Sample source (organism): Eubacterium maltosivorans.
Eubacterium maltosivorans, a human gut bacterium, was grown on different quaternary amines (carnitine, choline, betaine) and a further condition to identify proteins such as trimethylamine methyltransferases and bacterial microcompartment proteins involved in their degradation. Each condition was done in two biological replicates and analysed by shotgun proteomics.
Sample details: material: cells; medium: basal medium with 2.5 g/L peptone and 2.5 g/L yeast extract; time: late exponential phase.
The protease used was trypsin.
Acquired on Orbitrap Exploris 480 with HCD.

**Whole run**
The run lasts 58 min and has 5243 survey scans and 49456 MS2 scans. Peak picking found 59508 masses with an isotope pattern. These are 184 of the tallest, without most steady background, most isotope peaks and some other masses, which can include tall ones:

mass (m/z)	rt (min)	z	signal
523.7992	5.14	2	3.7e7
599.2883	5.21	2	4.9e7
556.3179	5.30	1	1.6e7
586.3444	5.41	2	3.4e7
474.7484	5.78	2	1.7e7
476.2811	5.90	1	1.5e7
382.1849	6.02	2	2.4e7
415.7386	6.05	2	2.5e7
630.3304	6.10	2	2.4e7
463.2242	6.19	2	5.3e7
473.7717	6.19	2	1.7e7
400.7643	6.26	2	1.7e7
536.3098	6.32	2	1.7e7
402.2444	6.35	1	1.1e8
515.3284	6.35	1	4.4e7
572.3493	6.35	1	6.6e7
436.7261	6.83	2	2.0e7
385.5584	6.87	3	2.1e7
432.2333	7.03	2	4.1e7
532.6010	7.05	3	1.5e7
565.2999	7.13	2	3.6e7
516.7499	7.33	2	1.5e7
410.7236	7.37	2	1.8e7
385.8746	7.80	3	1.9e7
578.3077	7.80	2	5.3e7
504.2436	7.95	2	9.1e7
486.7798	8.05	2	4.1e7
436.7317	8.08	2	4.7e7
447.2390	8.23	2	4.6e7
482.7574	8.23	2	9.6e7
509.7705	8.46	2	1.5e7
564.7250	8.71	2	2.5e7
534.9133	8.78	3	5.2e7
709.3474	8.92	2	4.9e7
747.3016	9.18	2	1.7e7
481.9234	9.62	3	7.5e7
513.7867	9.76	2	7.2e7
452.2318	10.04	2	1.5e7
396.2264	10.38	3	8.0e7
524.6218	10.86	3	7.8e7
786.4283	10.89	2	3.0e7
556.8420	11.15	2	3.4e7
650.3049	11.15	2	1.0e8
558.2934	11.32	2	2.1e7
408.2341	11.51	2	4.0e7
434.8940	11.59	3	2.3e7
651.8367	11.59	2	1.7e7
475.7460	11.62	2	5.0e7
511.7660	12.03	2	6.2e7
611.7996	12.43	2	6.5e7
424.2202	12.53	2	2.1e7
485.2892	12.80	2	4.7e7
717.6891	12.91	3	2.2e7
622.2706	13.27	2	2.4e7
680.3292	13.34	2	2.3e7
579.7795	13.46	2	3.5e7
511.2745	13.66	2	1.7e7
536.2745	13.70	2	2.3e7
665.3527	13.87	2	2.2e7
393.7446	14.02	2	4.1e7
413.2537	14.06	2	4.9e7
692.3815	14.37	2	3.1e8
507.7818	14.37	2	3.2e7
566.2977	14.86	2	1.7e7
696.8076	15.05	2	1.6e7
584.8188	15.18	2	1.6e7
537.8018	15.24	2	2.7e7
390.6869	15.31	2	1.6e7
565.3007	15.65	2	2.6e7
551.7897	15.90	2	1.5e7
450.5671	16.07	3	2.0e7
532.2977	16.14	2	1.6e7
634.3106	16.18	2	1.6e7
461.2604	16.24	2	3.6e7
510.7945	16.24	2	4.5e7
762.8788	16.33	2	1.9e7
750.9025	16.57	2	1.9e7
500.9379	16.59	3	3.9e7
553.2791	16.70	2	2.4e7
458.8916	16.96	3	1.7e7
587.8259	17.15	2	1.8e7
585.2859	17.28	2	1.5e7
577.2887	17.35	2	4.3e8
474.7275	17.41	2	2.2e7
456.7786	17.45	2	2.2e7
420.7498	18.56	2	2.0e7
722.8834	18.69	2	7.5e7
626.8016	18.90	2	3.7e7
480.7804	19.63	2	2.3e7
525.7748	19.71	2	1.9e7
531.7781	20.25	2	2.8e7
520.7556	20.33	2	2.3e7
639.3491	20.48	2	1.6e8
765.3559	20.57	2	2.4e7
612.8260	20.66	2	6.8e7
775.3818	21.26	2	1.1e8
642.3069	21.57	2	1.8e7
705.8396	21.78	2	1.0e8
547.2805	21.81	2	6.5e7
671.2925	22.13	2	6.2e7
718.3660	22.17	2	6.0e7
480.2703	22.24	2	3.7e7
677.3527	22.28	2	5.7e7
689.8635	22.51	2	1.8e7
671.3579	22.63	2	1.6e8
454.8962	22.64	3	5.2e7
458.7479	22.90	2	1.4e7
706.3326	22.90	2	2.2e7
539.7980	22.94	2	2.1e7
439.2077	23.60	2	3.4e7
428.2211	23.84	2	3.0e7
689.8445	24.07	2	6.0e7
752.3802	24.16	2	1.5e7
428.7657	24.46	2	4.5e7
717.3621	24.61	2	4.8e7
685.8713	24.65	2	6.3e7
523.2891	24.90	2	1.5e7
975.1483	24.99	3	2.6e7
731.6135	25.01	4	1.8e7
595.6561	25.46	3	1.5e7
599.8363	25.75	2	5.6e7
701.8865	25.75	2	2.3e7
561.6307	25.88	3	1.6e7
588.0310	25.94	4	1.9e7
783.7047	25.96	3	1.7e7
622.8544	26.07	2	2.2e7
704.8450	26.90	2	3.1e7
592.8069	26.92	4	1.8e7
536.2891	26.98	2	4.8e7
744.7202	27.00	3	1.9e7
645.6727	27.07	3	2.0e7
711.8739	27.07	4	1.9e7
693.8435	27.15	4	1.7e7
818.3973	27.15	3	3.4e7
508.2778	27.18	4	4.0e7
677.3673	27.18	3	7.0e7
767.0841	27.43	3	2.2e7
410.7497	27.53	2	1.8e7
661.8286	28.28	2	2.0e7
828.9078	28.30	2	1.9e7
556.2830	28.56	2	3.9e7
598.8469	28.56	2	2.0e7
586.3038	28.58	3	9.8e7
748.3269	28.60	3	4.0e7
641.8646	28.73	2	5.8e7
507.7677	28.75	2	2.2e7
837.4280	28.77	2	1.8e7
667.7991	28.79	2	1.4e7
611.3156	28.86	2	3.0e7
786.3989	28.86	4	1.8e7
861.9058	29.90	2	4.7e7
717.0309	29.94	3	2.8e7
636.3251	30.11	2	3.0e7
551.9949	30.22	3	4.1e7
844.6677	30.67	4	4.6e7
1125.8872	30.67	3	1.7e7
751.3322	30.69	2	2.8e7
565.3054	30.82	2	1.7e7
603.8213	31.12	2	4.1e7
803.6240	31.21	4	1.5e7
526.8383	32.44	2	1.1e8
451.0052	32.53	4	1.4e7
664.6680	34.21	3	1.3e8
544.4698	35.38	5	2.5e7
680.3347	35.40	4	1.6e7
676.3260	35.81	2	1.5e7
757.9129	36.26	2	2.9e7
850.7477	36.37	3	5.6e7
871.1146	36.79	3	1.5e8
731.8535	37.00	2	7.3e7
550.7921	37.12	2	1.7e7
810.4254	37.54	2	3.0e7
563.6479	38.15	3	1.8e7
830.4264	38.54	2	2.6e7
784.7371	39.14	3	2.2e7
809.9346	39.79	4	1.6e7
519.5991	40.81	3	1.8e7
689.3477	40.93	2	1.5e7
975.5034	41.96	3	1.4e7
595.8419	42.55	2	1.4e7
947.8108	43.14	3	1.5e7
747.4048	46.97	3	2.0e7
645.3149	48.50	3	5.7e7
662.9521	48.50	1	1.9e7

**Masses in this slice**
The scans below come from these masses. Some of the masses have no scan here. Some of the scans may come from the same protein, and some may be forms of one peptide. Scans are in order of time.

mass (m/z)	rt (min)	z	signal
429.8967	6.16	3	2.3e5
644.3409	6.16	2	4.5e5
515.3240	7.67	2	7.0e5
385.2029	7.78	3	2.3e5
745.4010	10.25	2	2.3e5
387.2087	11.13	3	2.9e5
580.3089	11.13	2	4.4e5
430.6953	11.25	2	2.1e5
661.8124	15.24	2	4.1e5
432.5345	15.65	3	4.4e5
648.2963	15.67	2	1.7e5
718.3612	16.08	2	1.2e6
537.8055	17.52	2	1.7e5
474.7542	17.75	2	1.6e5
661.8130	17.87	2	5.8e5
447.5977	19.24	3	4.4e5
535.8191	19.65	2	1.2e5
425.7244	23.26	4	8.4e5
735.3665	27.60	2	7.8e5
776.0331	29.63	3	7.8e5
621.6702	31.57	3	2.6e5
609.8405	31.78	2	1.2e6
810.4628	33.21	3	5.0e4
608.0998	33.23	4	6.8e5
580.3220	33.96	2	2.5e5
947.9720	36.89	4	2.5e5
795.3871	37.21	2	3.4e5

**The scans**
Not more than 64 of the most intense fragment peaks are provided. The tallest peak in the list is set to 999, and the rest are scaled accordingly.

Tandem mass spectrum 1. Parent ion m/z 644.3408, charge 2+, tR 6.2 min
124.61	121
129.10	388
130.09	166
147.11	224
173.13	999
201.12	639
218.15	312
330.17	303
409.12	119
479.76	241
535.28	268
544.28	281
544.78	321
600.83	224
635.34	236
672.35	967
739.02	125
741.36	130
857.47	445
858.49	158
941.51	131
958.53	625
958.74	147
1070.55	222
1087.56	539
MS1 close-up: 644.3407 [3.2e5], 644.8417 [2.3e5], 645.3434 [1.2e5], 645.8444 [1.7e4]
Assignments: y1-H2O 129.10; y1-NH3 130.09; y1 147.11; a2 173.13; b2 201.12; y2 218.15; b3 330.17; y9++ 479.76; y10-H2O++ 535.28; y10++ 544.28; y10++ 13C 544.78; y11++ 600.83; p-H2O++ 635.34; y6 672.35; y8 857.47; b9 941.51; y9 958.53; b10 1070.55; y10 1087.56
Likeliest peptide: SLETGKPVEEAK (near certain)
Protein: Glutamine synthetase type III (CPZ25_011230, A0A4P9C8H7)

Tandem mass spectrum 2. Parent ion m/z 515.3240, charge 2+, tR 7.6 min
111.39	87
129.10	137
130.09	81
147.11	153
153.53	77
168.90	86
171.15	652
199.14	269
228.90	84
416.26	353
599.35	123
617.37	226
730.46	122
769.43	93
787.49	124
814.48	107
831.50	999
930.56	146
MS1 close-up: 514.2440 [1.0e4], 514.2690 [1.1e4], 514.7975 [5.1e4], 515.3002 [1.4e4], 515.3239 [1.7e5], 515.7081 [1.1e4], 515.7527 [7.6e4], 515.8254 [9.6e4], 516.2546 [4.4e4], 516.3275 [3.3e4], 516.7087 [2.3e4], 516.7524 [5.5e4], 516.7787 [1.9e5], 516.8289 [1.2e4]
Assignments: y1-H2O 129.10; y1-NH3 130.09; y1 147.11; a2 171.15; b2 199.14; y7++ 416.26; y5 617.37; y6 730.46; y7-NH3 814.48; y7 831.50; y8 930.56
Likeliest peptide: VVTINRVTK (near certain)
Protein: Small ribosomal subunit protein uS5 (rpsE, A0A4P9CAI4)

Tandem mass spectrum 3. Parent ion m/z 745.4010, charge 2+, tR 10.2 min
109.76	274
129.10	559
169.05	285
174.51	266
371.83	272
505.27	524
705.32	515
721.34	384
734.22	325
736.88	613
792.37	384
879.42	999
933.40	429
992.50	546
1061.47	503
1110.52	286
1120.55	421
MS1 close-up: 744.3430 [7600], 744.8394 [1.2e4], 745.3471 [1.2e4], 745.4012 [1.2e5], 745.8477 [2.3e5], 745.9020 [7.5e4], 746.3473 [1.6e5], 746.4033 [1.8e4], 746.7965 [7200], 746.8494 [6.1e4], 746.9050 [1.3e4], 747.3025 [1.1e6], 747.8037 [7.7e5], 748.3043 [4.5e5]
Assignments: y4 505.27; y6 721.34; p-NH3++ 736.88; y7 792.37; y8 879.42; y9 992.50; y10 1120.55
Likeliest peptide: KAGIQLSATDTQTR (very likely)
Protein: Gamma-glutamyl phosphate reductase (proA, A0A4P9CDB7)

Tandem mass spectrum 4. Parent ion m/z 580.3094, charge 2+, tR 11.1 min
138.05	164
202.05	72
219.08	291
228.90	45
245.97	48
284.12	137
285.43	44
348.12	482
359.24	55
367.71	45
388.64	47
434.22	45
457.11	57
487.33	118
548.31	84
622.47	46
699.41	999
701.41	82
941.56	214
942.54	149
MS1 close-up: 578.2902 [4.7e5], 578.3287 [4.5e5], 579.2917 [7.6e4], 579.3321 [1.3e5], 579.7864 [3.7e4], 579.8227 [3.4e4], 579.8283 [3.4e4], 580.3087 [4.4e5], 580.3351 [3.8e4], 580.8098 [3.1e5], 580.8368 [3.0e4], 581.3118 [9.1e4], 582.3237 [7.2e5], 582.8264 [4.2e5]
Assignments: b2 219.08; b3-CH4SO 284.12; b3 348.12; y4 487.33; p-CH4SO++ 548.31; y6 699.41
Likeliest peptide: AM(ox)EIPDAIRK (very likely)
Protein: Small ribosomal subunit protein uS5 (rpsE, A0A4P9CAI4)

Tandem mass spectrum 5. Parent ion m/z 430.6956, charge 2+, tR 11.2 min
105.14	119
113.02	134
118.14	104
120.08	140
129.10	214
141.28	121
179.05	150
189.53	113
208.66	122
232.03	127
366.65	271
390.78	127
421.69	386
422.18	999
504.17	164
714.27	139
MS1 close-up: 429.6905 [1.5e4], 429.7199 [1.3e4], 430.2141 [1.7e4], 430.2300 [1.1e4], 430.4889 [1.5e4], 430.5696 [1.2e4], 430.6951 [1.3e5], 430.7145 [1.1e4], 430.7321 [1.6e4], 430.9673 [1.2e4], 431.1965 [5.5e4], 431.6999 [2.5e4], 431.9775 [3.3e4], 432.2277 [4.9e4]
Assignments: -
Likeliest peptide: no peptide assigned

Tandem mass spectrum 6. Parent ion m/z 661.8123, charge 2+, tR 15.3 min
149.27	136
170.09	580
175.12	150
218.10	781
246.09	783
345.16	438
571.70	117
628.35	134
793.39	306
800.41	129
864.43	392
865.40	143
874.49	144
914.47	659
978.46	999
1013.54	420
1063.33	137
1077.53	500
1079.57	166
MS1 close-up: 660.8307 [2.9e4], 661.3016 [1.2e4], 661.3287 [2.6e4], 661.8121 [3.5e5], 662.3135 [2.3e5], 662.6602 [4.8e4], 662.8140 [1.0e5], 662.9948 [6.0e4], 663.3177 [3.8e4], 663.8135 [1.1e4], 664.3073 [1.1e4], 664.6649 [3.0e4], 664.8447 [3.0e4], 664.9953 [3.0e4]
Assignments: y1 175.12; a2 218.10; b2 246.09; b3 345.16; y7 793.39; y8 864.43; y9-CH4SO 914.47; y9 978.46; y10-CH4SO 1013.54; y10 1077.53
Likeliest peptide: NMVNATM(ox)EGLAR (very likely)
Protein: Small ribosomal subunit protein uS5 (rpsE, A0A4P9CAI4)

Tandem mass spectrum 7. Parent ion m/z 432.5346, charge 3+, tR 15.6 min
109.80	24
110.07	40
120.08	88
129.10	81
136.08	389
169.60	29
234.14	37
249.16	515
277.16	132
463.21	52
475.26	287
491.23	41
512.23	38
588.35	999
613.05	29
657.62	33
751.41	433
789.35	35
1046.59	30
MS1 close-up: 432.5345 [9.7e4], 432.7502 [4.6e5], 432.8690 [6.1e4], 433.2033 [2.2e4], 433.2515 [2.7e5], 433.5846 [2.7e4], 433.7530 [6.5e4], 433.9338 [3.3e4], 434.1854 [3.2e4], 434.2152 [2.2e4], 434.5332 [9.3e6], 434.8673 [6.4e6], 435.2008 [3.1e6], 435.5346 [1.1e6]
Assignments: Imm-H 110.07; Imm-F 120.08; y1-H2O 129.10; Imm-Y 136.08; y2 234.14; y7++ 463.21; b4-NH3 491.23; y4 512.23
Likeliest peptide: QEIHFEDYSK (very likely)
Protein: Glutamine synthetase type III (CPZ25_011230, A0A4P9C8H7)

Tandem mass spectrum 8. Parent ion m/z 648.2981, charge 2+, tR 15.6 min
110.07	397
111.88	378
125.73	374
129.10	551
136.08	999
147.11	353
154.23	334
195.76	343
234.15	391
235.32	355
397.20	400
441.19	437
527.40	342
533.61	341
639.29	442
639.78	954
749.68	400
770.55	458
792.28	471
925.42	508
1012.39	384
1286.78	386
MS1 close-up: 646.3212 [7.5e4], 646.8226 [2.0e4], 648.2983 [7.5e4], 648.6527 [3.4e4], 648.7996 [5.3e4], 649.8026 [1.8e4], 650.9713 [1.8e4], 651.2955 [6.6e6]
Assignments: Imm-H 110.07; y1-H2O 129.10; Imm-Y 136.08; y1 147.11; y2 234.15; y3 397.20; b7-H2O++ 441.19; p-H2O++ 639.29; p-NH3++ 639.78; y7 925.42
Likeliest peptide: QEIHFEDYSK (very likely)
Protein: Glutamine synthetase type III (CPZ25_011230, A0A4P9C8H7)

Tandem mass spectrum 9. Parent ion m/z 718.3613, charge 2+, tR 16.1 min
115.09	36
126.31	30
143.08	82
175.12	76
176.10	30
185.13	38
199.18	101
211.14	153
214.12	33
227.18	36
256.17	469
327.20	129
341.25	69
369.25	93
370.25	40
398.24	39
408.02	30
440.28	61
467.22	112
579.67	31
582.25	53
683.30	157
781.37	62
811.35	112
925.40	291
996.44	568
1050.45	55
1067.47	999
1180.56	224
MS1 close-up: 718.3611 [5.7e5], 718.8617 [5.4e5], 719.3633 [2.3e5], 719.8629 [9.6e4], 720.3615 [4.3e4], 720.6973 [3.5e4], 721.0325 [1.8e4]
Assignments: a2 115.09; b2 143.08; y1 175.12; int(AL) 185.13; int(LI-CO) 199.18; int(LI) 227.18; b3 256.17; a4 341.25; b4 369.25; b5 440.28; y3 467.22; y4 582.25; y5 683.30; y6 811.35; y7 925.40; y8 996.44; y9-NH3 1050.45; y9 1067.47; y10 1180.56
Likeliest peptide: AALIAANQTDYER (near certain)
Protein: Gamma-glutamyl phosphate reductase (proA, A0A4P9CDB7)

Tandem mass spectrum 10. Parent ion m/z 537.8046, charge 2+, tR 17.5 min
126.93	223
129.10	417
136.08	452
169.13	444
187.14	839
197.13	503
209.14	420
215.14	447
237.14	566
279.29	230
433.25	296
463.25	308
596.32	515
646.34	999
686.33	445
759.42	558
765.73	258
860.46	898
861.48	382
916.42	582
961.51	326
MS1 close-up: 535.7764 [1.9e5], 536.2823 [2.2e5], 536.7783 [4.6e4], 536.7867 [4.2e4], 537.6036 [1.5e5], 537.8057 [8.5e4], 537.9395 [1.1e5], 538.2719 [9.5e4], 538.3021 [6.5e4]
Assignments: y1-H2O 129.10; a2 187.14; b2-H2O 197.13; b2 215.14; y6 646.34; y7 759.42; y8 860.46; y9 961.51
Likeliest peptide: LTTLEEVAAK (very likely)
Protein: Small ribosomal subunit protein uS5 (rpsE, A0A4P9CAI4)

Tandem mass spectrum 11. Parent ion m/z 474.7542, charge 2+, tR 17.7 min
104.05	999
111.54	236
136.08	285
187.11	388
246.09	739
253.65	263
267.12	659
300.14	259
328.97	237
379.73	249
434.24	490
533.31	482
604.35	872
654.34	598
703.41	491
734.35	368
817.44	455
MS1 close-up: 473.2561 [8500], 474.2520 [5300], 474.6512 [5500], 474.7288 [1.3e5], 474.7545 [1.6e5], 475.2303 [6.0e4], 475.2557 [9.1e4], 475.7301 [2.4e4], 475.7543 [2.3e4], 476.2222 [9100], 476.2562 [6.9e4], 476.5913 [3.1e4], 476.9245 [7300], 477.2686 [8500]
Assignments: Imm-M 104.05; b2 246.09; y3 434.24; y4 533.31; y5 604.35; y6 703.41
Likeliest peptide: MNVAVC(pam)IK (likely)
Protein: Electron transfer flavoprotein small subunit (CPZ25_012185, A0A4P9C9B3), if the peptide is right

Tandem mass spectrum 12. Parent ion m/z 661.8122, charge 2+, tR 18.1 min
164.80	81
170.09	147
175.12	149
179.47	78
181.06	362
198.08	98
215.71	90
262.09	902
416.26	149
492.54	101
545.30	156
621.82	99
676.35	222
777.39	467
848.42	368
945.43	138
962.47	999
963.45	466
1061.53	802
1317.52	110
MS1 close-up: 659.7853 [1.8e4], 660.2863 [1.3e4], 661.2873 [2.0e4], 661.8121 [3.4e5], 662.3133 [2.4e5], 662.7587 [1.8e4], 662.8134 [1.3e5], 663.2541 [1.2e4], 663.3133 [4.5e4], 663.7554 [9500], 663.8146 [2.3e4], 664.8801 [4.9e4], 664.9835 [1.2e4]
Assignments: y1 175.12; b2-CH4SO 198.08; b2 262.09; y4 416.26; y5 545.30; y6 676.35; y7 777.39; y8 848.42; y9-NH3 945.43; y9 962.47; y10 1061.53
Likeliest peptide: NM(ox)VNATMEGLAR (near certain)
Protein: Small ribosomal subunit protein uS5 (rpsE, A0A4P9CAI4)

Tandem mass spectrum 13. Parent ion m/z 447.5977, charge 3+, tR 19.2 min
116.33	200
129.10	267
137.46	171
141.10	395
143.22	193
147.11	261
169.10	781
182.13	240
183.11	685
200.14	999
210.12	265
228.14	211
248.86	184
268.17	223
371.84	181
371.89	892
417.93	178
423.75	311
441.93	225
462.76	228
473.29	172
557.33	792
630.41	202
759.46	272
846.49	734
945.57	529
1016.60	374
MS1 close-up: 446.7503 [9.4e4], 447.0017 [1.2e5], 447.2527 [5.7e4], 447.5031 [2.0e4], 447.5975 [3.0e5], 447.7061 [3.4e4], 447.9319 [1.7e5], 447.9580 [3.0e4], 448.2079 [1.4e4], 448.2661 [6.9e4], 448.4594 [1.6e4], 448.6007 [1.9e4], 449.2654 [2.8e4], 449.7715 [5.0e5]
Assignments: y1-H2O 129.10; int(PA-CO) 141.10; y1 147.11; int(PA) 169.10; a2 200.14; b2-H2O 210.12; b2 228.14; int(VPA) 268.17; y7++ 423.75; p-NH3+++ 441.93; y8++ 473.29; y10++ 557.33; y5 630.41; y6 759.46; y7 846.49; y8 945.57; y9 1016.60
Likeliest peptide: QVPAVSEIKLEK (near certain)
Protein: Electron transfer flavoprotein small subunit (CPZ25_012185, A0A4P9C9B3)

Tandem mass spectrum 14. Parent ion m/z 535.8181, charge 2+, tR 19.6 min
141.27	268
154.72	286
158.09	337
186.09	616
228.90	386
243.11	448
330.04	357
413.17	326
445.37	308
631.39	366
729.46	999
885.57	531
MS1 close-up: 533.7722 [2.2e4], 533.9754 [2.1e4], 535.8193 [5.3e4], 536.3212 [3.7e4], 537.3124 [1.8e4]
Assignments: a2 158.09; b2 186.09; b3 243.11; y7 729.46; y9 885.57
Likeliest peptide: NAGVVSIGVVR (very likely)
Protein: Phosphonoacetaldehyde hydrolase (phnX, A0A4P9C530)

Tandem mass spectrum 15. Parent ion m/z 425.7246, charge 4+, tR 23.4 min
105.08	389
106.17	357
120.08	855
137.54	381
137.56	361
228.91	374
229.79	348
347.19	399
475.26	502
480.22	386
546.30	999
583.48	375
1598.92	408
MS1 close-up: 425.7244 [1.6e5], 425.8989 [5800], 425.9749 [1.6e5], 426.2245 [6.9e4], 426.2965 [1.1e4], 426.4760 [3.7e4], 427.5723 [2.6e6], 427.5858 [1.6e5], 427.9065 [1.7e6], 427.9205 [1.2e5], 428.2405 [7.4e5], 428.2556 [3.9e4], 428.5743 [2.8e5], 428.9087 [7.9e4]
Assignments: Imm-F 120.08; y6++ 347.19; y4 475.26; y5 546.30
Likeliest peptide: LIGHGDIVSDFADGKR (toss-up)
Protein: Gamma-glutamyl phosphate reductase (proA, A0A4P9CDB7), if the peptide is right

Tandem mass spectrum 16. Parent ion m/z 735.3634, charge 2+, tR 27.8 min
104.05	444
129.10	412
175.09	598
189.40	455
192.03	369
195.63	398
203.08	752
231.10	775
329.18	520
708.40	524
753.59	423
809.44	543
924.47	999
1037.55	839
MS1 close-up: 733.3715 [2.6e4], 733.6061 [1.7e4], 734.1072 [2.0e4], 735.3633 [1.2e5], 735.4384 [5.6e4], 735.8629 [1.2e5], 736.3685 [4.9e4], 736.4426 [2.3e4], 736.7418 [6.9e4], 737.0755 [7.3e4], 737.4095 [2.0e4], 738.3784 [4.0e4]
Assignments: Imm-M 104.05; y1-H2O 129.10; a2 175.09; b2 203.08; int(TE) 231.10; y6 708.40; y7 809.44; y8 924.47; y9 1037.55
Likeliest peptide: MATELDTGLDLYK (very likely)
Protein: Gamma-glutamyl phosphate reductase (proA, A0A4P9CDB7)

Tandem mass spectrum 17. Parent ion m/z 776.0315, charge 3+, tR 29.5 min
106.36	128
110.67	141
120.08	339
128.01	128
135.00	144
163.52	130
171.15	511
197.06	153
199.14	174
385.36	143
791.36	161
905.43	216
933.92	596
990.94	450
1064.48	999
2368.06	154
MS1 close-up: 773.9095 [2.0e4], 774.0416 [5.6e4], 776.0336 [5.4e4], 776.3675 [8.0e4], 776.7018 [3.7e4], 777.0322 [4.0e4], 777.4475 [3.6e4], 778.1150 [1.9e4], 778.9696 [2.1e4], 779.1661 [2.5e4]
Assignments: Imm-F 120.08; a2 171.15; b2 199.14; y12++ 791.36; y15++ 933.92; y16++ 990.94; y17++ 1064.48
Likeliest peptide: VVFNGNNYSEEWVQEAERR (very likely)
Protein: Glutamine synthetase type III (CPZ25_011230, A0A4P9C8H7)

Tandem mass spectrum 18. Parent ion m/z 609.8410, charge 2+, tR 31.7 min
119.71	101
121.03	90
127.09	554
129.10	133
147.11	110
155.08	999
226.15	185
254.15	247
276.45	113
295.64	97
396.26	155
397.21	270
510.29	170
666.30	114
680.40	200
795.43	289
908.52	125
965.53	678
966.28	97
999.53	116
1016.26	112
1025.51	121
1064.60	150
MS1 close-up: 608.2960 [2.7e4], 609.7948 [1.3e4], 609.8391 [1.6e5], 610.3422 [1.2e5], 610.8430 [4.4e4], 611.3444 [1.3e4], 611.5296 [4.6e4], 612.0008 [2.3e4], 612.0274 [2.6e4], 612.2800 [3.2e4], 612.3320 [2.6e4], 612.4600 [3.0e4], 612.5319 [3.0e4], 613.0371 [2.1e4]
Assignments: a2 127.09; y1-H2O 129.10; y1 147.11; b2 155.08; a3 226.15; b3 254.15; y3 397.21; y4 510.29; y6 680.40; y7 795.43; y8 908.52; y9 965.53; y10 1064.60
Likeliest peptide: GPVGLDGLLSYK (near certain)
Protein: Gamma-glutamyl phosphate reductase (proA, A0A4P9CDB7)

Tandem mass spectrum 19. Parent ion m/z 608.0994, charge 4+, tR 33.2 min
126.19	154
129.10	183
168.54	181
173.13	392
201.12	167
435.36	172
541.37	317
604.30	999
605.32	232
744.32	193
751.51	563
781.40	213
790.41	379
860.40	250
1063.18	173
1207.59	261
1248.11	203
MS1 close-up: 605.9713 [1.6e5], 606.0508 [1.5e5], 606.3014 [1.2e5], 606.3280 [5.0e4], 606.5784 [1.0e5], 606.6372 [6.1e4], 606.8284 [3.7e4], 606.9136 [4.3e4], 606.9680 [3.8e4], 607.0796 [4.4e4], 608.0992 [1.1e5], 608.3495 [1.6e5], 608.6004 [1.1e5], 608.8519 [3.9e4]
Assignments: y1-H2O 129.10; a2 173.13; b2 201.12; b5 541.37; y12++ 604.30; y8-NH3 744.32; b7 751.51; y16-H2O++ 781.40; y16++ 790.41; y9 860.40; y12 1207.59
Likeliest peptide: SLIKVPLVGTTIPHLVQGEDGAGK (very likely)
Protein: Small ribosomal subunit protein uS5 (rpsE, A0A4P9CAI4)

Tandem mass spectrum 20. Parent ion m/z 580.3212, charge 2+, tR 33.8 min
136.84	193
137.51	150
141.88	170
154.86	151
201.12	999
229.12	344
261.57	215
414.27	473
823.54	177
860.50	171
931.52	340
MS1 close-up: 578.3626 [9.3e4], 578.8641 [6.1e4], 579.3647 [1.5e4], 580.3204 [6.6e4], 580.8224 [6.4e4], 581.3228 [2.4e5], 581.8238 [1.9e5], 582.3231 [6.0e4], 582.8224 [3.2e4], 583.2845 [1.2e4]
Assignments: a2 201.12; b2 229.12; y4 414.27; y8 860.50; y9 931.52
Likeliest peptide: DIAGEFLPGLK (very likely)
Protein: Gamma-glutamyl phosphate reductase (proA, A0A4P9CDB7)

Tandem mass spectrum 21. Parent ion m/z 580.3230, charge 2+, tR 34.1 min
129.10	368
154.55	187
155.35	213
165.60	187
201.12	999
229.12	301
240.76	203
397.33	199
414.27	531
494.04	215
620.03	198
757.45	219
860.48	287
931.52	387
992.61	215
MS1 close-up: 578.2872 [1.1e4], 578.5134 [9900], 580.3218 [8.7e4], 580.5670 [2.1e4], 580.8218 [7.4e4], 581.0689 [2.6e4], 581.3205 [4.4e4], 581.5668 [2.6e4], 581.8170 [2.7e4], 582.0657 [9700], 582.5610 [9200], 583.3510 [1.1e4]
The same precursor as scan 20 and at about the same time. Recurring here: that scan's b2, y4, y8 and y9.
Assignments: y1-H2O 129.10; a2 201.12; b2 229.12; y4 414.27; y8 860.48; y9 931.52
Likeliest peptide: DIAGEFLPGLK (very likely)
Protein: Gamma-glutamyl phosphate reductase (proA, A0A4P9CDB7)

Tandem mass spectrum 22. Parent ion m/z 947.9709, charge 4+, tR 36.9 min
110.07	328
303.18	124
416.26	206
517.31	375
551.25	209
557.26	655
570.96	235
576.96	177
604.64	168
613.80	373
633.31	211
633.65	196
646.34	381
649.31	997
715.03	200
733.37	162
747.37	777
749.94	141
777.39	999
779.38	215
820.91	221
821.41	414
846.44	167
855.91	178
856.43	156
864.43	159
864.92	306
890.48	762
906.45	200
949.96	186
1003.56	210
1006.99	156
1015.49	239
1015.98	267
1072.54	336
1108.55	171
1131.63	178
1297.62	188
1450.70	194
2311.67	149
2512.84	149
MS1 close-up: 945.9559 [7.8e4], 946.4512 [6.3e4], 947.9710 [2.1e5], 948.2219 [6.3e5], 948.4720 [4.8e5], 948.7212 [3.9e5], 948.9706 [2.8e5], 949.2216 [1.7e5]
Assignments: Imm-H 110.07; y2 303.18; y3 416.26; y4 517.31; b5 551.25; b10++ 557.26; b11++ 613.80; y5 646.34; b12++ 649.31; b20+++ 715.03; b14++ 747.37; y6 777.39; y13-H2O++ 779.38; b15++ 820.91; b15++ 13C 821.41; b16-NH3++ 855.91; b16++ 864.43; b16++ 13C 864.92; y7 890.48; b17-NH3++ 906.45; b18-NH3++ 949.96; y8 1003.56; b19-NH3++ 1006.99; b19++ 1015.49; y9 1131.63; b12 1297.62
Likeliest peptide: HNEVAPAQHELAPVFSTSNLATDNNQLIMETLQR (near certain)
Protein: Glutamine synthetase type III (CPZ25_011230, A0A4P9C8H7)

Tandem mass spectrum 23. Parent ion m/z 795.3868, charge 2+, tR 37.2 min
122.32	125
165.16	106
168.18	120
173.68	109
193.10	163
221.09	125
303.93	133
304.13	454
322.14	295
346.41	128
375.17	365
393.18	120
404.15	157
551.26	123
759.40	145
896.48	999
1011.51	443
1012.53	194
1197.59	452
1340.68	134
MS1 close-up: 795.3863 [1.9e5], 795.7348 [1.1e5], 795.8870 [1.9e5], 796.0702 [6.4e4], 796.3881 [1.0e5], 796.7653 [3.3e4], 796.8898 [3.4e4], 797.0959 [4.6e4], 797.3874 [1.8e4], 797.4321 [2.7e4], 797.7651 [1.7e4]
Assignments: a2 193.10; b2 221.09; b3-H2O 304.13; b3 322.14; b4-H2O 375.17; b4 393.18; y8 896.48; y9 1011.51; y10 1197.59
Likeliest peptide: GYTAWDPTSFAFVK (very likely)
Protein: Glutamine synthetase type III (CPZ25_011230, A0A4P9C8H7)

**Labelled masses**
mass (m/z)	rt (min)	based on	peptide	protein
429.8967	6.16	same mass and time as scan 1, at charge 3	SLETGKPVEEAK	Glutamine synthetase type III (A0A4P9C8H7)
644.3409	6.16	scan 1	SLETGKPVEEAK	Glutamine synthetase type III (A0A4P9C8H7)
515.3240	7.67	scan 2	VVTINRVTK	rpsE
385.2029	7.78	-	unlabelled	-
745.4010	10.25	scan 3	KAGIQLSATDTQTR	proA
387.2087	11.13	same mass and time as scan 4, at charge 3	AM(ox)EIPDAIRK	rpsE
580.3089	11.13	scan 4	AM(ox)EIPDAIRK	rpsE
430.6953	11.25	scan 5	unlabelled	-
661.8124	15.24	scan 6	NMVNATM(ox)EGLAR	rpsE
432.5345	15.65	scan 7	QEIHFEDYSK	Glutamine synthetase type III (A0A4P9C8H7)
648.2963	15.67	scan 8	QEIHFEDYSK	Glutamine synthetase type III (A0A4P9C8H7)
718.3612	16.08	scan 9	AALIAANQTDYER	proA
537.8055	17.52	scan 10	LTTLEEVAAK	rpsE
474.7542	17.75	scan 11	MNVAVC(pam)IK (uncertain)	Electron transfer flavoprotein small subunit (A0A4P9C9B3), if the peptide is right
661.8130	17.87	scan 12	NM(ox)VNATMEGLAR	rpsE
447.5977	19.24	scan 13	QVPAVSEIKLEK	Electron transfer flavoprotein small subunit (A0A4P9C9B3)
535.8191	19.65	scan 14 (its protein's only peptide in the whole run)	NAGVVSIGVVR	phnX (rests on one peptide)
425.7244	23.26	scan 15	LIGHGDIVSDFADGKR (uncertain)	proA, if the peptide is right
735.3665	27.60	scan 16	MATELDTGLDLYK	proA
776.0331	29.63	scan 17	VVFNGNNYSEEWVQEAERR	Glutamine synthetase type III (A0A4P9C8H7)
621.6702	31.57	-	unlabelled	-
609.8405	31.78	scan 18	GPVGLDGLLSYK	proA
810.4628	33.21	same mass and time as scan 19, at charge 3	SLIKVPLVGTTIPHLVQGEDGAGK	rpsE
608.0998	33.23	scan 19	SLIKVPLVGTTIPHLVQGEDGAGK	rpsE
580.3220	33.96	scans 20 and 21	DIAGEFLPGLK	proA
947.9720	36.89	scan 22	HNEVAPAQHELAPVFSTSNLATDNNQLIMETLQR	Glutamine synthetase type III (A0A4P9C8H7)
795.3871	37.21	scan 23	GYTAWDPTSFAFVK	Glutamine synthetase type III (A0A4P9C8H7)

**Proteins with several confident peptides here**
- Scans 1, 7, 8, 17, 22 and 23: 5 peptides of Glutamine synthetase type III (CPZ25_011230, A0A4P9C8H7). These scans cover residues 133-146, 272-305, 411-422, 513-531 and 570-579 of its 706 residues.
- Scans 2, 4, 6, 10, 12 and 19: 5 peptides of Small ribosomal subunit protein uS5 (rpsE, A0A4P9CAI4). These scans cover residues 17-25, 55-64, 72-95 and 137-158 of its 168 residues.
- Scans 3, 9, 16, 18, 20 and 21: 5 peptides of Gamma-glutamyl phosphate reductase (proA, A0A4P9CDB7). These scans cover residues 10-23, 39-51, 94-106, 261-271 and 387-398 of its 429 residues. Scan 15 may belong here too.